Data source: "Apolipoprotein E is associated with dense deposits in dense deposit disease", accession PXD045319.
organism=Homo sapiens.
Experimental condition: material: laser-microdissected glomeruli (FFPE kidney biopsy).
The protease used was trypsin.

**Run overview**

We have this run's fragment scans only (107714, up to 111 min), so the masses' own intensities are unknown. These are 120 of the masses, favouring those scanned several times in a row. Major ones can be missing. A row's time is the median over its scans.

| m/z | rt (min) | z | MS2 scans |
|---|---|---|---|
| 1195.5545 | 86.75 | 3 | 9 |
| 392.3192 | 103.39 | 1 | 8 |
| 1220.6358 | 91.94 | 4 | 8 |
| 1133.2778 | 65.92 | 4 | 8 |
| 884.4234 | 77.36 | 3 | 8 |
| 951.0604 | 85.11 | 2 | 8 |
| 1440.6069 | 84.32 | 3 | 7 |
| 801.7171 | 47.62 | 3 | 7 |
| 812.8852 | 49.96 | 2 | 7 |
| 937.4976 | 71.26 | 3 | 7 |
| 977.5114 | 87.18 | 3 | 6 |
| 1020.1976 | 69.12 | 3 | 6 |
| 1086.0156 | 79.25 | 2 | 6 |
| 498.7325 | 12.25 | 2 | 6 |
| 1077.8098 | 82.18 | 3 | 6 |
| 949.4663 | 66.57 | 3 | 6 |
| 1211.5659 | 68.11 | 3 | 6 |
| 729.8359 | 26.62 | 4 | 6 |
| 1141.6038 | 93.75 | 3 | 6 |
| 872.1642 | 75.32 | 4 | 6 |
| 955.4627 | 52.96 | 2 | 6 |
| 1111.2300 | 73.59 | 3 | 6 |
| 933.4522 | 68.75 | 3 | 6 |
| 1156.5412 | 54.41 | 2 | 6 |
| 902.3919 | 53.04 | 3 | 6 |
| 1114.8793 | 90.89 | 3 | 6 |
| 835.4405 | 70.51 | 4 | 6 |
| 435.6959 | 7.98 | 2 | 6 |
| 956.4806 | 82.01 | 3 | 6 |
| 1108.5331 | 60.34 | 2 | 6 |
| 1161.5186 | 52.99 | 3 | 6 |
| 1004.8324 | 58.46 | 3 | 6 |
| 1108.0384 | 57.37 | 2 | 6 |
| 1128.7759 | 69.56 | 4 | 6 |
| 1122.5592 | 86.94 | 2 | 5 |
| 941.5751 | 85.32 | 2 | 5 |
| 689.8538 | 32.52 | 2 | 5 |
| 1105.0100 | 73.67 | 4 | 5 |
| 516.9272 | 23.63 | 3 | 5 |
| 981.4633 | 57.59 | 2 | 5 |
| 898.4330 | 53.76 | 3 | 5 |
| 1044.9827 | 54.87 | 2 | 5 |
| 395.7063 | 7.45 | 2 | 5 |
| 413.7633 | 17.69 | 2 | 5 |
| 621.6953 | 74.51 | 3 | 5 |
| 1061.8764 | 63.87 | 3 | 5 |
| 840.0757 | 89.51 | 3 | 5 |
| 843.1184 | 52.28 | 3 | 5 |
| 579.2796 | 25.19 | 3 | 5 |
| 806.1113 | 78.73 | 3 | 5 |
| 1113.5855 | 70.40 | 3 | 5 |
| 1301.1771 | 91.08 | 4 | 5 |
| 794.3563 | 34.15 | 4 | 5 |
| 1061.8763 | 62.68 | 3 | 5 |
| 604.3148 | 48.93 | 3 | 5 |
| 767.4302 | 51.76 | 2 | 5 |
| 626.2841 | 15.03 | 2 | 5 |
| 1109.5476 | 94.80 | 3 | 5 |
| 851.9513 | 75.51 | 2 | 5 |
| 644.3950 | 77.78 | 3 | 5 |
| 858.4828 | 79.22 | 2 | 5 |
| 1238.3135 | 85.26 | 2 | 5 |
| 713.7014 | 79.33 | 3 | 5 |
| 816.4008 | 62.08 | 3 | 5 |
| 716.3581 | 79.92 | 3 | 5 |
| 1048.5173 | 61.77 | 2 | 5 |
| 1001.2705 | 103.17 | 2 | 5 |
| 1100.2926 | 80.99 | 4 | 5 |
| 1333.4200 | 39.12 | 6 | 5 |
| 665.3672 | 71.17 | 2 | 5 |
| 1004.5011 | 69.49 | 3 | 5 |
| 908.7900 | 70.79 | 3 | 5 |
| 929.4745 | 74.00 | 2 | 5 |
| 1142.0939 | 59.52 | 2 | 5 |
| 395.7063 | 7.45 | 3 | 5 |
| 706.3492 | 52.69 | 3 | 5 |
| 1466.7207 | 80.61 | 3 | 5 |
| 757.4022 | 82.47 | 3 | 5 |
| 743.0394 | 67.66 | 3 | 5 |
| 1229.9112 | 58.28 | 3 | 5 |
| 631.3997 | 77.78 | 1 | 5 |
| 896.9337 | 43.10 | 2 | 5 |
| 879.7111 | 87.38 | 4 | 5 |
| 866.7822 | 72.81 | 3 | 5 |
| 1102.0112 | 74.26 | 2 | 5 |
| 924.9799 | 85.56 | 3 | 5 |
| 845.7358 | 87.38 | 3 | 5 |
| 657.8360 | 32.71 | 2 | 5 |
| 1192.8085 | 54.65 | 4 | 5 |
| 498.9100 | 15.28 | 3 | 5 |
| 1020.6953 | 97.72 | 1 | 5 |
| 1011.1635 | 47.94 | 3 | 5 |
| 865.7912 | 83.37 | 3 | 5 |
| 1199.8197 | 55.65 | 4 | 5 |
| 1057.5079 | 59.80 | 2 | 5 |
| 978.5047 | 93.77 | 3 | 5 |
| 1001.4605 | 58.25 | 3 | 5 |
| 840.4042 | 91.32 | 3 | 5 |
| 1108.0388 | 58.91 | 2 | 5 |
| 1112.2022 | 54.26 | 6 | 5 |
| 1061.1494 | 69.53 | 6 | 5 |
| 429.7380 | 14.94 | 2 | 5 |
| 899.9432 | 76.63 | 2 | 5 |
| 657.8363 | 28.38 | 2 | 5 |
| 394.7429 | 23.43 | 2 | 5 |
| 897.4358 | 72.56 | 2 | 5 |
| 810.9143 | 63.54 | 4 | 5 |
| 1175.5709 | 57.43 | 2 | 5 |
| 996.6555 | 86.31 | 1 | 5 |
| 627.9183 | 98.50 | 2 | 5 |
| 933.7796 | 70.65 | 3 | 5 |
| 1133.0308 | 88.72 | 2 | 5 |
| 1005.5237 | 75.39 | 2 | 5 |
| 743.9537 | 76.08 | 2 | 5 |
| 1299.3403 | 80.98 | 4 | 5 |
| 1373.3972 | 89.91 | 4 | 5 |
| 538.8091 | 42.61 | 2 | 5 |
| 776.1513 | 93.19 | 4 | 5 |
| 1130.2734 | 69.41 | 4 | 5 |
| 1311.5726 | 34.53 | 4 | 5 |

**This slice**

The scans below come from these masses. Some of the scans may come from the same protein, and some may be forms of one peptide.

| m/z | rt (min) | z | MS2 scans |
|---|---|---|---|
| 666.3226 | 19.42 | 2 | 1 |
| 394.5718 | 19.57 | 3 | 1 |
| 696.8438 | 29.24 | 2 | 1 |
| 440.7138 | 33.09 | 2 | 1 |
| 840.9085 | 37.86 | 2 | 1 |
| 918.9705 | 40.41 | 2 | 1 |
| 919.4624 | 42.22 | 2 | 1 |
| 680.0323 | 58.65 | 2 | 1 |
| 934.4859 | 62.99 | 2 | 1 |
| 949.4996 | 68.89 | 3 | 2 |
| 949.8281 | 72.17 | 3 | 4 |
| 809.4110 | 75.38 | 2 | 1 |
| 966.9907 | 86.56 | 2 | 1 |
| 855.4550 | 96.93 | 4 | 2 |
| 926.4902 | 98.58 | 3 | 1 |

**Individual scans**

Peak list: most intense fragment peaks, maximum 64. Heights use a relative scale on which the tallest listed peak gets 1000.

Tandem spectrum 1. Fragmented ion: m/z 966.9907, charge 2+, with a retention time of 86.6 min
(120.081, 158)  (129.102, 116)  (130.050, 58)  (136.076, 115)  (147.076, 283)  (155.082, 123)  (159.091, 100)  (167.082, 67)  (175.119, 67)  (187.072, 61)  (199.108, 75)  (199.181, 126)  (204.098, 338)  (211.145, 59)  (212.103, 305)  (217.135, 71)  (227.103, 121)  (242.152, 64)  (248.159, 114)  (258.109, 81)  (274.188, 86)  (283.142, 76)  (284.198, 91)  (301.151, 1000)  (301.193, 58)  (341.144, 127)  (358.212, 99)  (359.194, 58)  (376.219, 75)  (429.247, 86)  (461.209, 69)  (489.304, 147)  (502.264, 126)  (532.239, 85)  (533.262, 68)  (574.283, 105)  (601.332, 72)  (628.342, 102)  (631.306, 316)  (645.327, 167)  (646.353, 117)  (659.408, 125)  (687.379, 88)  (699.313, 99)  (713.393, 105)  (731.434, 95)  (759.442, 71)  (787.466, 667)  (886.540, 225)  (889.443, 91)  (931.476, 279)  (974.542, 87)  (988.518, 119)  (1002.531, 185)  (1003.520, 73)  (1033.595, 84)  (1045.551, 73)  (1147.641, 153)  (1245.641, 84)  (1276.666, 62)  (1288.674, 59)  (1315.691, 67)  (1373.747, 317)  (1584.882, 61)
Call: APFSELPFLPLYQEPGQ
Chance of being right: 90%
Source protein: Nuclear receptor-interacting protein 2 (NRIP2, Q9BQI9)
Peak labels: 301.151 -> y3, 204.098 -> y2, 631.306 -> int(PLYQE), 147.076 -> y1, 1002.531 -> b9, 645.327 -> b6, 120.081 -> imm. F, 502.264 -> int(PLYQ), 136.076 -> imm. Y, 574.283 -> int(PFSEL), 358.212 -> int(LPF), 889.443 -> b8, 532.239 -> b5, 283.142 -> y3-H2O, 187.072 -> y2-NH3, 130.050 -> y1-NH3
Likely co-fragmented peptide: LLGFGSALLDNVDPNPENFVGAGIIQTK, charge 3, m/z 967.18; its peaks: 248.159 -> y2, 284.198 -> b3, 376.219 -> y3, 489.304 -> y4, 646.353 -> b7, 659.408 -> y6, 759.442 -> b8, 787.466 -> y8, 886.540 -> y9, 1147.641 -> y11, 1315.691 -> b13, 1373.747 -> y13

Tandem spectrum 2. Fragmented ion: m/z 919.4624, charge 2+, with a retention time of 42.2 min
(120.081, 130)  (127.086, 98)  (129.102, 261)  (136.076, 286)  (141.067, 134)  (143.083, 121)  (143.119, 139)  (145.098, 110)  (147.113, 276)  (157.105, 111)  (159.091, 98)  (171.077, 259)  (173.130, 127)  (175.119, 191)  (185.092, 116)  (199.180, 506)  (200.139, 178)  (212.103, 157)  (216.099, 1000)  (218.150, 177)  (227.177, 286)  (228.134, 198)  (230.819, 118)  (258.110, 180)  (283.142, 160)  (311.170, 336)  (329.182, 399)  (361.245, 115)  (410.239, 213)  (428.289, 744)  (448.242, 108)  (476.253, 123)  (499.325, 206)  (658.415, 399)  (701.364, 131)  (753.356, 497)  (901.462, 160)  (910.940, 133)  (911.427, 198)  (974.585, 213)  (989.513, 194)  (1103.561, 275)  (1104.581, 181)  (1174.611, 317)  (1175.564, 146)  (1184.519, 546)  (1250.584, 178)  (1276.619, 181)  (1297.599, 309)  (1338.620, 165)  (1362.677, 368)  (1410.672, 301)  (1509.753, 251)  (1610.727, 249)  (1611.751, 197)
Call: SQIFSTASDN(deam)QPTVTIK
Chance of being right: 55%
Runners-up: SQIFSTASDNQ(deam)PTVTIK (40%)
Source protein: Endoplasmic reticulum chaperone BiP (HSPA5, P11021)
Peak labels (top candidate): 216.099 -> b2, 329.182 -> b3, 658.415 -> y6, 1362.677 -> y13, 311.170 -> b3-H2O, 147.113 -> y1, 1103.561 -> y10, 129.102 -> y1-H2O, 1509.753 -> y14, 120.081 -> imm. F, 476.253 -> b4, 361.245 -> y3

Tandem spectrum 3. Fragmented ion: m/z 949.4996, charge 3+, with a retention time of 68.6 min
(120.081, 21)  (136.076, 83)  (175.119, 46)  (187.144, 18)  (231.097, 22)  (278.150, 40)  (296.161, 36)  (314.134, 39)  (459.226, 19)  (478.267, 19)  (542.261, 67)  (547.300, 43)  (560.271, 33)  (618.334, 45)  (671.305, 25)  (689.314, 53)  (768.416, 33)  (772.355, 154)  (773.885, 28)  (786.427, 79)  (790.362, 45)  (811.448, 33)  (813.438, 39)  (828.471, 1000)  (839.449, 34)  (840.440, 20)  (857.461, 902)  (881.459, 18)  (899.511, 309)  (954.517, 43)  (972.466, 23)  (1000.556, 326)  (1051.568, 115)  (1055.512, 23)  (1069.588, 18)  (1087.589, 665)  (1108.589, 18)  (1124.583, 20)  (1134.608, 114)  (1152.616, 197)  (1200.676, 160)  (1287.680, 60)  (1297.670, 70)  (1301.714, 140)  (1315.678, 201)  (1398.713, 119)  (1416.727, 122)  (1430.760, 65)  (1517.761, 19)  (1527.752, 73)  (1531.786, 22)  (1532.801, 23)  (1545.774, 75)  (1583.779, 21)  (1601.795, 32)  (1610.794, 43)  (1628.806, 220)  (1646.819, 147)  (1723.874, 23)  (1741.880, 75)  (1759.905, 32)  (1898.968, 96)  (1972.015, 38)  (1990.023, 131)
Call: RPLGNFTAPPTYTETLSTAPLASWVR
Chance of being right: 99%
Source protein: Isoform 2 of Synaptopodin (SYNPO, Q8N3V7-2) (or a close relative)
Peak labels: 828.471 -> y7, 857.461 -> b8, 1087.589 -> y10, 1000.556 -> y9, 899.511 -> y8, 1628.806 -> b15-H2O, 1315.678 -> b12, 1152.616 -> b11, 1200.676 -> y11, 1646.819 -> b15, 1301.714 -> y12, 1990.023 -> y18, 1416.727 -> b13, 1398.713 -> b13-H2O, 1051.568 -> b10, 1134.608 -> b11-H2O, 136.076 -> imm. Y, 786.427 -> b7, 1545.774 -> b14, 1741.880 -> b16-H2O, 1527.752 -> b14-H2O, 1297.670 -> b12-H2O, 1430.760 -> y13, 1287.680 -> a12, 689.314 -> int(PPTYTE), 175.119 -> y1, 618.334 -> y5, 547.300 -> y4, 954.517 -> b9, 278.150 -> int(PPT-H2O), 1972.015 -> y18-H2O, 296.161 -> int(PPT), 839.449 -> b8-H2O, 560.271 -> int(PPTYT), 811.448 -> y7-NH3, 768.416 -> b7-H2O, 1759.905 -> b16, 231.097 -> int(TE), 120.081 -> imm. F, 840.440 -> b8-NH3, 459.226 -> int(PPTY), 1069.588 -> y10-H2O

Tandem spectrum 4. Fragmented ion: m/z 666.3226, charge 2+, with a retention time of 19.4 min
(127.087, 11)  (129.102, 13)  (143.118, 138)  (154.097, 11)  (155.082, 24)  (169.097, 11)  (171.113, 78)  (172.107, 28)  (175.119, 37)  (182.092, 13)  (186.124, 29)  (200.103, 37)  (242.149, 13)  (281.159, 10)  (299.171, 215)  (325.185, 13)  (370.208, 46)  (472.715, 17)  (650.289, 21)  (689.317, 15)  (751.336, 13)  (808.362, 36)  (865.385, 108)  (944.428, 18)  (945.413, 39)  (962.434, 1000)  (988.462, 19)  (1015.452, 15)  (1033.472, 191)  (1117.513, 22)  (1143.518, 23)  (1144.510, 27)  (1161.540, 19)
Call: GIQAPGGTSQMER
Chance of being right: 99%
Source protein: Isoform 2 of Synaptopodin (SYNPO, Q8N3V7-2) (or a close relative)
Peak labels: 962.434 -> y9, 299.171 -> b3, 1033.472 -> y10, 143.118 -> a2, 865.385 -> y8, 171.113 -> b2, 370.208 -> b4, 945.413 -> y9-NH3, 200.103 -> int(QA), 175.119 -> y1, 808.362 -> y7, 172.107 -> int(QA-CO), 1144.510 -> y11-NH3, 155.082 -> int(PG), 1143.518 -> y11-H2O, 650.289 -> y5, 1161.540 -> y11, 944.428 -> y9-H2O, 472.715 -> y9-H2O++, 1015.452 -> y10-H2O, 751.336 -> y6, 242.149 -> int(IQ), 127.087 -> int(PG-CO), 169.097 -> int(AP), 281.159 -> b3-H2O

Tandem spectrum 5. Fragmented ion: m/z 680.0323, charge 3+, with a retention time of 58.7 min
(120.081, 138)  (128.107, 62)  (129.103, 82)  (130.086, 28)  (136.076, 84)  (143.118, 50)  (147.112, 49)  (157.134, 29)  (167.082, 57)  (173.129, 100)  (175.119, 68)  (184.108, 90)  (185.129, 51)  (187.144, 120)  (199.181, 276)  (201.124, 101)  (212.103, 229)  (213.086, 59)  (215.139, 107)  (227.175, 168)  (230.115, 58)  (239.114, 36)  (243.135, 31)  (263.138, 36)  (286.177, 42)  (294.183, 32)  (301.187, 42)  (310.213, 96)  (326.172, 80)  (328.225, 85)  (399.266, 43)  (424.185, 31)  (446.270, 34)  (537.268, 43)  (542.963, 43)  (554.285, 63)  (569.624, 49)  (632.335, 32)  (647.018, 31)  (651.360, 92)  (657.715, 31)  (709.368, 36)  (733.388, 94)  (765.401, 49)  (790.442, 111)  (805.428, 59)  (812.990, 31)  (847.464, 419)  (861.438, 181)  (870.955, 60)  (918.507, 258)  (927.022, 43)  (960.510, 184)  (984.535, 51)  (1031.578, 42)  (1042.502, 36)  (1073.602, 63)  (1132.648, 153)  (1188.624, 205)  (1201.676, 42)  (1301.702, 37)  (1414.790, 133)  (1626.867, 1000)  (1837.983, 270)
Call: VTPNPDLLDLVQTADEK(me)R
Chance of being right: 70%
Runners-up: VTPNPDLLDLVQTADE(me)KR (20%)
Source protein: Isoform 2 of Synaptopodin (SYNPO, Q8N3V7-2) (or a close relative)
Peak labels (top candidate): 1626.867 -> y14, 199.181 -> int(LL-CO), 1837.983 -> y16, 212.103 -> int(PN), 1188.624 -> y10, 960.510 -> y8, 861.438 -> y7, 227.175 -> int(LL), 1414.790 -> y12, 201.124 -> b2, 173.129 -> a2, 733.388 -> y6, 651.360 -> y11++, 184.108 -> int(PN-CO), 326.172 -> int(PDL), 175.119 -> y1, 1073.602 -> y9, 554.285 -> int(PDLLD), 870.955 -> y15++, 213.086 -> int(PD), 805.428 -> y14-NH3++, 230.115 -> int(QT), 765.401 -> y13++, 537.268 -> int(PNPDL), 1301.702 -> y11, 446.270 -> y3, 632.335 -> y5, 424.185 -> int(PNPD)

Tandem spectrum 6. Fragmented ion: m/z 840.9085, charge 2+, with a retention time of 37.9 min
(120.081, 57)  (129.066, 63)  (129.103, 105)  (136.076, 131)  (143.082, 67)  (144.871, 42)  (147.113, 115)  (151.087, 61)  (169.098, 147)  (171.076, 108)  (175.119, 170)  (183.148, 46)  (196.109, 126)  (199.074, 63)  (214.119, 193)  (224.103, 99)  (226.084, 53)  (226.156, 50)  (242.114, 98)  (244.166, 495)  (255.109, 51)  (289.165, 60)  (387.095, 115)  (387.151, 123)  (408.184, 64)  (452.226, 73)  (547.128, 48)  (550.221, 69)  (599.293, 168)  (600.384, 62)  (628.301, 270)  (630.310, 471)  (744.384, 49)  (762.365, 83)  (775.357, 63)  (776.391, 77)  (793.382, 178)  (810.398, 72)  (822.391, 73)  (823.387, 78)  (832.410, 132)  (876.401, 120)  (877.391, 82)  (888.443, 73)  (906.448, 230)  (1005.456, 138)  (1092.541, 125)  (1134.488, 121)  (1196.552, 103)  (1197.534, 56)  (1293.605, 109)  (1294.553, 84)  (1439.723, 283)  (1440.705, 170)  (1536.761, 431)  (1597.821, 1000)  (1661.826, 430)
Call: (cam)-SPPSYSVLYPSSDPK
Chance of being right: 85%
Source protein: Isoform 2 of Synaptopodin (SYNPO, Q8N3V7-2) (or a close relative)
Peak labels: 244.166 -> y2, 630.310 -> y6, 1536.761 -> y14, 1439.723 -> y13, 906.448 -> y8, 214.119 -> a2, 793.382 -> y7, 832.410 -> precursor-NH3++, 136.076 -> imm. Y, 1092.541 -> y10, 387.151 -> int(PSSD), 147.113 -> y1, 129.103 -> y1-H2O, 224.103 -> b2-H2O, 242.114 -> b2, 888.443 -> b8, 408.184 -> b4-H2O, 775.357 -> b7, 226.156 -> y2-H2O

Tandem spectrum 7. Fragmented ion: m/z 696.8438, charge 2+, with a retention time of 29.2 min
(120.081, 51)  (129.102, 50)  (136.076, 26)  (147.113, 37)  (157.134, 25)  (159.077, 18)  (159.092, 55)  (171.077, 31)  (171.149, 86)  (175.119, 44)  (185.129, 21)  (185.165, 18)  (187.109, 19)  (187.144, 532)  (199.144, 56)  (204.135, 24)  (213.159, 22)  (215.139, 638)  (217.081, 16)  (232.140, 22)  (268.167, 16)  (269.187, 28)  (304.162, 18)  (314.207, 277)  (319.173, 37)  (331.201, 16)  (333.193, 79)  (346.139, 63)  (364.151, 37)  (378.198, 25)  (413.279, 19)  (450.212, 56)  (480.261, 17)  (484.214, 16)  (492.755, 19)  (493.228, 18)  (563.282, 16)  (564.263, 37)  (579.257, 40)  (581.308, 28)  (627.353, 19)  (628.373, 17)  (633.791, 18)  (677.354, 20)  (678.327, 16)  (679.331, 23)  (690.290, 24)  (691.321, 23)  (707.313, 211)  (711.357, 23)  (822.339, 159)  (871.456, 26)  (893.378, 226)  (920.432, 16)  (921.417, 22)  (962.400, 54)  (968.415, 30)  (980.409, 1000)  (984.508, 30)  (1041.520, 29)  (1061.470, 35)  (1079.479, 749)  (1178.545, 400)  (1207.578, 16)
Call: TLVVSADQEMSGR
Chance of being right: 99%
Source protein: Isoform 2 of Synaptopodin (SYNPO, Q8N3V7-2) (or a close relative)
Peak labels: 980.409 -> y9, 1079.479 -> y10, 215.139 -> b2, 187.144 -> a2, 1178.545 -> y11, 314.207 -> b3, 893.378 -> y8, 707.313 -> y6, 822.339 -> y7, 171.149 -> int(VV-CO), 450.212 -> y4, 199.144 -> int(VV), 962.400 -> y9-H2O, 175.119 -> y1, 579.257 -> y5, 319.173 -> y3, 1061.470 -> y10-H2O, 690.290 -> y6-NH3, 213.159 -> int(LV), 232.140 -> y2, 187.109 -> int(VS), 413.279 -> b4, 159.077 -> int(SA), 185.165 -> int(LV-CO)

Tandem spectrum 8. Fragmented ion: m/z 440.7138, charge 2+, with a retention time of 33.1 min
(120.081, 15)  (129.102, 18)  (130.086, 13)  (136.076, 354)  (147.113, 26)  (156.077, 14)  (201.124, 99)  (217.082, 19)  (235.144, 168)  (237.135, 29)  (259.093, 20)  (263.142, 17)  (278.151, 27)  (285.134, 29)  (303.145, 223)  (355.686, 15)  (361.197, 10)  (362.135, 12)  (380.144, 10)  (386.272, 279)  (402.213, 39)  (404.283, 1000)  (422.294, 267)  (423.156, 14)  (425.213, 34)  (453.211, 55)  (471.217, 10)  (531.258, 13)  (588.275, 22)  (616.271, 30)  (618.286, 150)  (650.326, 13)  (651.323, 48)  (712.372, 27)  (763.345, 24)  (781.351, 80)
Call: VYSEVHF
Chance of being right: 99%
Source protein: Isoform 2 of Synaptopodin (SYNPO, Q8N3V7-2) (or a close relative)
Peak labels: 136.076 -> imm. Y, 303.145 -> y2, 235.144 -> a2, 618.286 -> y5, 781.351 -> y6, 453.211 -> int(SEVH), 402.213 -> y3, 285.134 -> y2-H2O, 763.345 -> y6-H2O, 263.142 -> b2, 120.081 -> imm. F, 531.258 -> y4, 362.135 -> int(YSE-H2O), 380.144 -> int(YSE)

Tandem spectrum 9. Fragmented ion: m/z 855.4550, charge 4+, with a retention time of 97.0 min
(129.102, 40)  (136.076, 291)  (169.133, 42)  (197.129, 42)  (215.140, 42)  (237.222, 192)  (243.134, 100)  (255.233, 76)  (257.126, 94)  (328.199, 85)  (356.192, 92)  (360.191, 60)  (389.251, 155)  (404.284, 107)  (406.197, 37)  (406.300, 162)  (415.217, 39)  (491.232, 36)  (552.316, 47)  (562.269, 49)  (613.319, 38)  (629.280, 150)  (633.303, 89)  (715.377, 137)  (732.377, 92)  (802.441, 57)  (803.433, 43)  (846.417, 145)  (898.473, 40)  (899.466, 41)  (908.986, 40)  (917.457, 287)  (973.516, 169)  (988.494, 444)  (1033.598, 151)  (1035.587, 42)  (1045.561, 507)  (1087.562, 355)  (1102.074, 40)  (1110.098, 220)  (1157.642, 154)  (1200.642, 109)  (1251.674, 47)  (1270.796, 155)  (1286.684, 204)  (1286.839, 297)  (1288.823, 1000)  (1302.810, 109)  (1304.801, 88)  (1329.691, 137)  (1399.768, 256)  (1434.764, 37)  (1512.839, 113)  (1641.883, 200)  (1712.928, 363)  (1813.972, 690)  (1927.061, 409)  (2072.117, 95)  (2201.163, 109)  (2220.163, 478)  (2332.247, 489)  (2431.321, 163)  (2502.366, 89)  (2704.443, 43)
Call: VGAGAPVYMAAVLEYLTAEILELAGNAARDNKK
Chance of being right: 99%
Source protein: Histone H2A type 2-A (H2AC18, Q6FI13) (or a close relative)
Peak labels: 1813.972 -> y17, 1045.561 -> y19++, 2332.247 -> y21, 988.494 -> b11, 1927.061 -> y18, 1712.928 -> y16, 1087.562 -> b12, 136.076 -> imm. Y, 917.457 -> b10, 1399.768 -> y13, 1110.098 -> y20++, 1286.684 -> y12, 1641.883 -> y15, 973.516 -> y9, 2431.321 -> y22, 389.251 -> y3, 1157.642 -> y11, 846.417 -> b9, 1329.691 -> b14, 715.377 -> b8, 1512.839 -> y14, 1200.642 -> b13, 2201.163 -> y20-H2O, 243.134 -> int(LE), 2072.117 -> y19-H2O, 257.126 -> int(NAA), 356.192 -> b5, 633.303 -> int(PVYMAA), 2502.366 -> y23, 328.199 -> a5, 360.191 -> int(PVY), 802.441 -> y7, 562.269 -> int(PVYMA), 552.316 -> b7, 1251.674 -> y23++, 2704.443 -> y25, 215.140 -> int(LT), 197.129 -> int(PV), 169.133 -> int(PV-CO), 899.466 -> y8-NH3, 898.473 -> y8-H2O, 129.102 -> a2, 415.217 -> int(LTAE), 406.197 -> int(LEY), 491.232 -> int(PVYM)

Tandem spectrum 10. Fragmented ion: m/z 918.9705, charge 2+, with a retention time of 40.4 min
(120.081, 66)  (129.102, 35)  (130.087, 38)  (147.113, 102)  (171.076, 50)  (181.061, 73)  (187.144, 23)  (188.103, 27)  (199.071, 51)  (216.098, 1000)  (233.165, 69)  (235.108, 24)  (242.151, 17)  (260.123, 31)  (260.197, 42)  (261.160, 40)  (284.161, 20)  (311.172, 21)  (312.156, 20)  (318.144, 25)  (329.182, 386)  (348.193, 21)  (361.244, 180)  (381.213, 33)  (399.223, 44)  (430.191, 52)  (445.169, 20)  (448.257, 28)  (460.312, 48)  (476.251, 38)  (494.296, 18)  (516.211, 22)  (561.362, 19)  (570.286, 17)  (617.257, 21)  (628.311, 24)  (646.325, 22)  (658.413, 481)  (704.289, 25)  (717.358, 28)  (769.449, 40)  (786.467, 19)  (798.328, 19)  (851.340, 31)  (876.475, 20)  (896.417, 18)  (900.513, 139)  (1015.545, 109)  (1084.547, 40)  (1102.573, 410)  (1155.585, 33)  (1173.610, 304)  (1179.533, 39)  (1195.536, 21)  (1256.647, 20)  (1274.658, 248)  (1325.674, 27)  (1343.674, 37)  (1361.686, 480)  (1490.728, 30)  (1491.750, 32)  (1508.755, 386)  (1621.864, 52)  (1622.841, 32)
Call: SQIFSTASDNQPTVTIK
Chance of being right: 99%
Source protein: Endoplasmic reticulum chaperone BiP (HSPA5, P11021)
Peak labels: 216.098 -> b2, 658.413 -> y6, 1361.686 -> y13, 1102.573 -> y10, 1508.755 -> y14, 329.182 -> b3, 1173.610 -> y11, 1274.658 -> y12, 361.244 -> y3, 900.513 -> y8, 1015.545 -> y9, 147.113 -> y1, 233.165 -> int(IF-CO), 120.081 -> imm. F, 199.071 -> b2-NH3, 460.312 -> y4, 399.223 -> int(PTVT), 260.197 -> y2, 769.449 -> y7-NH3, 261.160 -> int(IF), 1179.533 -> b11, 476.251 -> b4, 130.087 -> y1-NH3, 1343.674 -> y13-H2O, 129.102 -> y1-H2O, 260.123 -> int(STA), 448.257 -> a4, 717.358 -> b7-H2O, 188.103 -> a2, 235.108 -> int(FS), 646.325 -> b6-H2O, 311.172 -> b3-H2O, 348.193 -> int(IFS), 445.169 -> int(SDNQ), 312.156 -> b3-NH3, 1256.647 -> y12-H2O, 786.467 -> y7, 561.362 -> y5, 242.151 -> int(QI)

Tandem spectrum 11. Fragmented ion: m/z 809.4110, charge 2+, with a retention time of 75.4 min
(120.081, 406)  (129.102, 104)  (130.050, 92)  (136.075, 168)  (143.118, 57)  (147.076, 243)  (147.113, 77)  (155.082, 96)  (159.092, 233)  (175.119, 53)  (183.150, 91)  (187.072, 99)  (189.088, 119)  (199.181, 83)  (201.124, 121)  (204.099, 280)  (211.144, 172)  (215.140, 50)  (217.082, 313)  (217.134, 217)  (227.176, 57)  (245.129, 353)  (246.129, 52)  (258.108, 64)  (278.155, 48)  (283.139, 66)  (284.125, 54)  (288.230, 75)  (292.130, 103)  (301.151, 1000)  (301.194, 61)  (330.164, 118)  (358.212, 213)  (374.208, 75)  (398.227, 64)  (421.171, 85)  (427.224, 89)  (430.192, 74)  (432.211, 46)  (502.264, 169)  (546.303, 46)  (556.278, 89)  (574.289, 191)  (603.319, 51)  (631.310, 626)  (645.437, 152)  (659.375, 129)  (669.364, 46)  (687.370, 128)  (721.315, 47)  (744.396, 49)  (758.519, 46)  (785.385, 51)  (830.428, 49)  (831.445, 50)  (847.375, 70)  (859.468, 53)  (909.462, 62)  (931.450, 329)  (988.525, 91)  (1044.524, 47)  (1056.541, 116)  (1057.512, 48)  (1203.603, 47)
Compared with scan 1, the neutral mass is about 315.16 Da lighter. The peaks in common include that scan's y1, y2 and y3. Shifted by that mass: scan 1's b5 to 217.082 (b2 here), b6 to 330.164 (b3 here), b8 to 574.289 (b5 here), b9 to 687.370 (b6 here).
Call: SELPFLPLYQEPGQ
Chance of being right: 99%
Source protein: Nuclear receptor-interacting protein 2 (NRIP2, Q9BQI9)
Peak labels: 301.151 -> y3, 631.310 -> int(PLYQE), 120.081 -> imm. F, 245.129 -> int(PF), 931.450 -> y8, 217.082 -> b2, 204.099 -> y2, 147.076 -> y1, 217.134 -> int(PF-CO), 358.212 -> int(LPF), 574.289 -> b5, 211.144 -> int(LP), 502.264 -> int(PLYQ), 136.075 -> imm. Y, 659.375 -> a6, 687.370 -> b6, 189.088 -> a2, 330.164 -> b3, 292.130 -> int(YQ), 187.072 -> y2-NH3, 155.082 -> int(PG), 130.050 -> y1-NH3, 183.150 -> int(LP-CO), 427.224 -> b4, 556.278 -> b5-H2O, 421.171 -> int(YQE), 374.208 -> int(PLY), 430.192 -> y4, 283.139 -> y3-H2O, 258.108 -> int(QE), 284.125 -> y3-NH3, 721.315 -> y6, 1044.524 -> y9, 669.364 -> b6-H2O

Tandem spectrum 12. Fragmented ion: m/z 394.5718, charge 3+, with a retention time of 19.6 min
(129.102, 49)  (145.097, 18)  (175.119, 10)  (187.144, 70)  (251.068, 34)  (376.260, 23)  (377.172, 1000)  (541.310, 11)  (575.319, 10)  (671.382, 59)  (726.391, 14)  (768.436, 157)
Call: TLAKPPSVVNR
Chance of being right: 90%
Source protein: Isoform 2 of Synaptopodin (SYNPO, Q8N3V7-2) (or a close relative)
Peak labels: 768.436 -> y7, 187.144 -> a2, 671.382 -> y6, 175.119 -> y1

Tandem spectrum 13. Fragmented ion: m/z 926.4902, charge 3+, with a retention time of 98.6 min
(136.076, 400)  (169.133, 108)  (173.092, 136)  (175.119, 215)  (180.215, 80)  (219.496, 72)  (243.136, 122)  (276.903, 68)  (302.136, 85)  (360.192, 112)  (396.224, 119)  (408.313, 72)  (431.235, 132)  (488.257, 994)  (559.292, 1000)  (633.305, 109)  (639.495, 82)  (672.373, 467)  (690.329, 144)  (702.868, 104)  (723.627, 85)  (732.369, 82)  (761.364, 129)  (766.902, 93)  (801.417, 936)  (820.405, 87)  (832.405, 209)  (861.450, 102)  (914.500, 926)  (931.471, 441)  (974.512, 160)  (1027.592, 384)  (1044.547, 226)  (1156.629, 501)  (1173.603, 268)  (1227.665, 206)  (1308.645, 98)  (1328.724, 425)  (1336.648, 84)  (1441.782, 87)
Call: AGAPVYMAAVLEYLTAEILELAGNAAR
Chance of being right: 99%
Source protein: Histone H2A type 2-A (H2AC18, Q6FI13) (or a close relative)
Peak labels: 559.292 -> b6, 488.257 -> y5, 801.417 -> y8, 914.500 -> y9, 1156.629 -> y11, 672.373 -> y7, 931.471 -> b10, 1328.724 -> y13, 136.076 -> imm. Y, 1027.592 -> y10, 1173.603 -> b12, 1044.547 -> b11, 175.119 -> y1, 832.405 -> b9, 1227.665 -> y12, 690.329 -> b7, 173.092 -> int(TA), 431.235 -> y4, 761.364 -> b8, 243.136 -> int(LE), 396.224 -> b5, 360.192 -> int(PVY), 633.305 -> int(PVYMAA), 1441.782 -> y14, 302.136 -> int(TAE), 1336.648 -> b13

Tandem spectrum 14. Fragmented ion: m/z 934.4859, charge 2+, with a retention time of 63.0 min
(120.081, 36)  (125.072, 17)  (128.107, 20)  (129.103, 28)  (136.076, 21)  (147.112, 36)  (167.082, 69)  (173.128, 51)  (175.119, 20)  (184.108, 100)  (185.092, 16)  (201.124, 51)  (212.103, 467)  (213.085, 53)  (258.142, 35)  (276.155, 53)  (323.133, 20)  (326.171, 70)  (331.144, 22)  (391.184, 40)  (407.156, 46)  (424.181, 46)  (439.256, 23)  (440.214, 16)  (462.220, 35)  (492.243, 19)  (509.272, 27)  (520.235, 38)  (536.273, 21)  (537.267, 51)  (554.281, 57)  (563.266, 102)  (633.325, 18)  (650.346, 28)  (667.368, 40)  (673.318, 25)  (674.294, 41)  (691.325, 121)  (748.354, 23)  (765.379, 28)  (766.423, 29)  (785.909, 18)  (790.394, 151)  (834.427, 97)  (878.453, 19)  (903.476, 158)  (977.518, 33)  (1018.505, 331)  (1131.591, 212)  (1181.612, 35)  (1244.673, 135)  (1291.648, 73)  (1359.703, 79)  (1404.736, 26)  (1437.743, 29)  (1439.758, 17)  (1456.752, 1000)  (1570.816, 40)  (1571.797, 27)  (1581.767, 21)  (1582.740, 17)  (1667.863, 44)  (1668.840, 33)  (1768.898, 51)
Call: VTPNPDLLDLVQTADEK
Chance of being right: 99%
Source protein: Isoform 2 of Synaptopodin (SYNPO, Q8N3V7-2) (or a close relative)
Peak labels: 1456.752 -> y13, 212.103 -> int(PN), 1018.505 -> y9, 1131.591 -> y10, 903.476 -> y8, 790.394 -> y7, 1244.673 -> y11, 691.325 -> y6, 563.266 -> y5, 184.108 -> int(PN-CO), 834.427 -> y15++, 1359.703 -> y12, 326.171 -> int(PDL), 554.281 -> int(PDLLD), 213.085 -> int(PD), 276.155 -> y2, 1768.898 -> y16, 201.124 -> b2, 173.128 -> a2, 537.267 -> int(PNPDL), 424.181 -> int(PNPD), 1667.863 -> y15, 674.294 -> y6-NH3, 391.184 -> y3, 667.368 -> int(PDLLDL), 147.112 -> y1, 462.220 -> y4, 258.142 -> y2-H2O, 129.103 -> y1-H2O, 509.272 -> b5, 673.318 -> y6-H2O, 439.256 -> int(PDLL), 492.243 -> b5-NH3, 785.909 -> y14++, 185.092 -> int(PD-CO), 440.214 -> int(NPDL)

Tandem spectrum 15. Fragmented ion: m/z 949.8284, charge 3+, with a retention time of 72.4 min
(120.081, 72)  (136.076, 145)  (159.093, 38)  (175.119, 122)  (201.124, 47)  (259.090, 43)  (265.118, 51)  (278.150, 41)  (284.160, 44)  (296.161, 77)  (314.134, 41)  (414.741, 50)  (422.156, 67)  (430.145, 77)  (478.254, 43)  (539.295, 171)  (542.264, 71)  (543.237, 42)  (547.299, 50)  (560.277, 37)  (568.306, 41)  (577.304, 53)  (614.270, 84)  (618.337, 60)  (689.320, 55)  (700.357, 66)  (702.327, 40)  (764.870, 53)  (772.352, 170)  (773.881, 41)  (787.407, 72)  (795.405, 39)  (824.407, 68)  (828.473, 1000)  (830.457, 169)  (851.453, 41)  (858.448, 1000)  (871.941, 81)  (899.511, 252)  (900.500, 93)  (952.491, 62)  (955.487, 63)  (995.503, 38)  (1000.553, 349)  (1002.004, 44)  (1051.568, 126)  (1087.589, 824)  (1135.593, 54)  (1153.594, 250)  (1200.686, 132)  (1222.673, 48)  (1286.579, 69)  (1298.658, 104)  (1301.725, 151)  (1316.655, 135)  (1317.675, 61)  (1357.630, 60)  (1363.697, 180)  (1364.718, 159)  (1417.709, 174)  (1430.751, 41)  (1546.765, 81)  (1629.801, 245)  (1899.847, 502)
Against scan 3, the neutral mass is about 0.99 Da heavier. The peaks in common include that scan's y5, y7, y8, y9, y10, y11, y12 and y13. Moved by the same mass: that scan's b7 to 787.407, b8 to 858.448, b11 to 1153.594, b12 to 1316.655, b13 to 1417.709.
Call: RPLGN(deam)FTAPPTYTETLSTAPLASWVR
Chance of being right: 90%
Source protein: Isoform 2 of Synaptopodin (SYNPO, Q8N3V7-2) (or a close relative)
Peak labels: 858.448 -> b8, 828.473 -> y7, 1087.589 -> y10, 1000.553 -> y9, 899.511 -> y8, 1153.594 -> b11, 1629.801 -> b15-H2O, 1417.709 -> b13, 539.295 -> b5, 830.457 -> a8, 1301.725 -> y12, 136.076 -> imm. Y, 1316.655 -> b12, 1200.686 -> y11, 175.119 -> y1, 1298.658 -> b12-H2O, 871.941 -> b16-H2O++, 1546.765 -> b14, 296.161 -> int(PPT), 787.407 -> b7, 120.081 -> imm. F, 824.407 -> b15++, 700.357 -> b13-H2O++, 618.337 -> y5, 689.320 -> int(PPTYTE), 1135.593 -> b11-H2O, 764.870 -> b14-H2O++, 577.304 -> b11++, 265.118 -> int(TY), 547.299 -> y4, 414.741 -> y7++, 201.124 -> int(LS), 1002.004 -> b19-NH3++, 478.254 -> b9++, 278.150 -> int(PPT-H2O), 568.306 -> b11-H2O++, 773.881 -> b14++, 1430.751 -> y13, 159.093 -> imm. W

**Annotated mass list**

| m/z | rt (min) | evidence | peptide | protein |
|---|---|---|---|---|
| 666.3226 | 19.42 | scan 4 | GIQAPGGTSQMER | SYNPO (or a close relative) |
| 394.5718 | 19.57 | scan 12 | TLAKPPSVVNR | SYNPO (or a close relative) |
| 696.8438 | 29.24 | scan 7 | TLVVSADQEMSGR | SYNPO (or a close relative) |
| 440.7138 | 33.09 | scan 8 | VYSEVHF | SYNPO (or a close relative) |
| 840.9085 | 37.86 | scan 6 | (cam)-SPPSYSVLYPSSDPK | SYNPO (or a close relative) |
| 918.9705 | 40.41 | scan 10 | SQIFSTASDNQPTVTIK | HSPA5 |
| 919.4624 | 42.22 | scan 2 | SQIFSTASDN(deam)QPTVTIK (site uncertain) | HSPA5 |
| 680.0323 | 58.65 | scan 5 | VTPNPDLLDLVQTADEK(me)R (site uncertain) | SYNPO (or a close relative) |
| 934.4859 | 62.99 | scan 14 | VTPNPDLLDLVQTADEK | SYNPO (or a close relative) |
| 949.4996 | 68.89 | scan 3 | RPLGNFTAPPTYTETLSTAPLASWVR | SYNPO (or a close relative) |
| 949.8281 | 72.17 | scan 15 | RPLGN(deam)FTAPPTYTETLSTAPLASWVR | SYNPO (or a close relative) |
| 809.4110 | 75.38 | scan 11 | SELPFLPLYQEPGQ | NRIP2 |
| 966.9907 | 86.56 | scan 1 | APFSELPFLPLYQEPGQ | NRIP2 |
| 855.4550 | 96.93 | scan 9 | VGAGAPVYMAAVLEYLTAEILELAGNAARDNKK | H2AC18 (or a close relative) |
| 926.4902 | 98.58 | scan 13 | AGAPVYMAAVLEYLTAEILELAGNAAR | H2AC18 (or a close relative) |

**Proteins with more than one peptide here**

- Scans 1 and 11: 2 peptides of Nuclear receptor-interacting protein 2 (NRIP2, Q9BQI9). These scans cover residues 265-281 of its 281 residues.
- Scans 3, 4, 5, 6, 7, 8, 12, 14 and 15: 8 peptides of Isoform 2 of Synaptopodin (SYNPO, Q8N3V7-2). These scans cover residues 200-212, 221-238, 244-256, 310-350 and 389-406 of its 903 residues. Each could also come from a close relative.
- Scans 9 and 13: 2 peptides of Histone H2A type 2-A (H2AC18, Q6FI13). These scans cover residues 44-76 of its 130 residues. Each could also come from a close relative.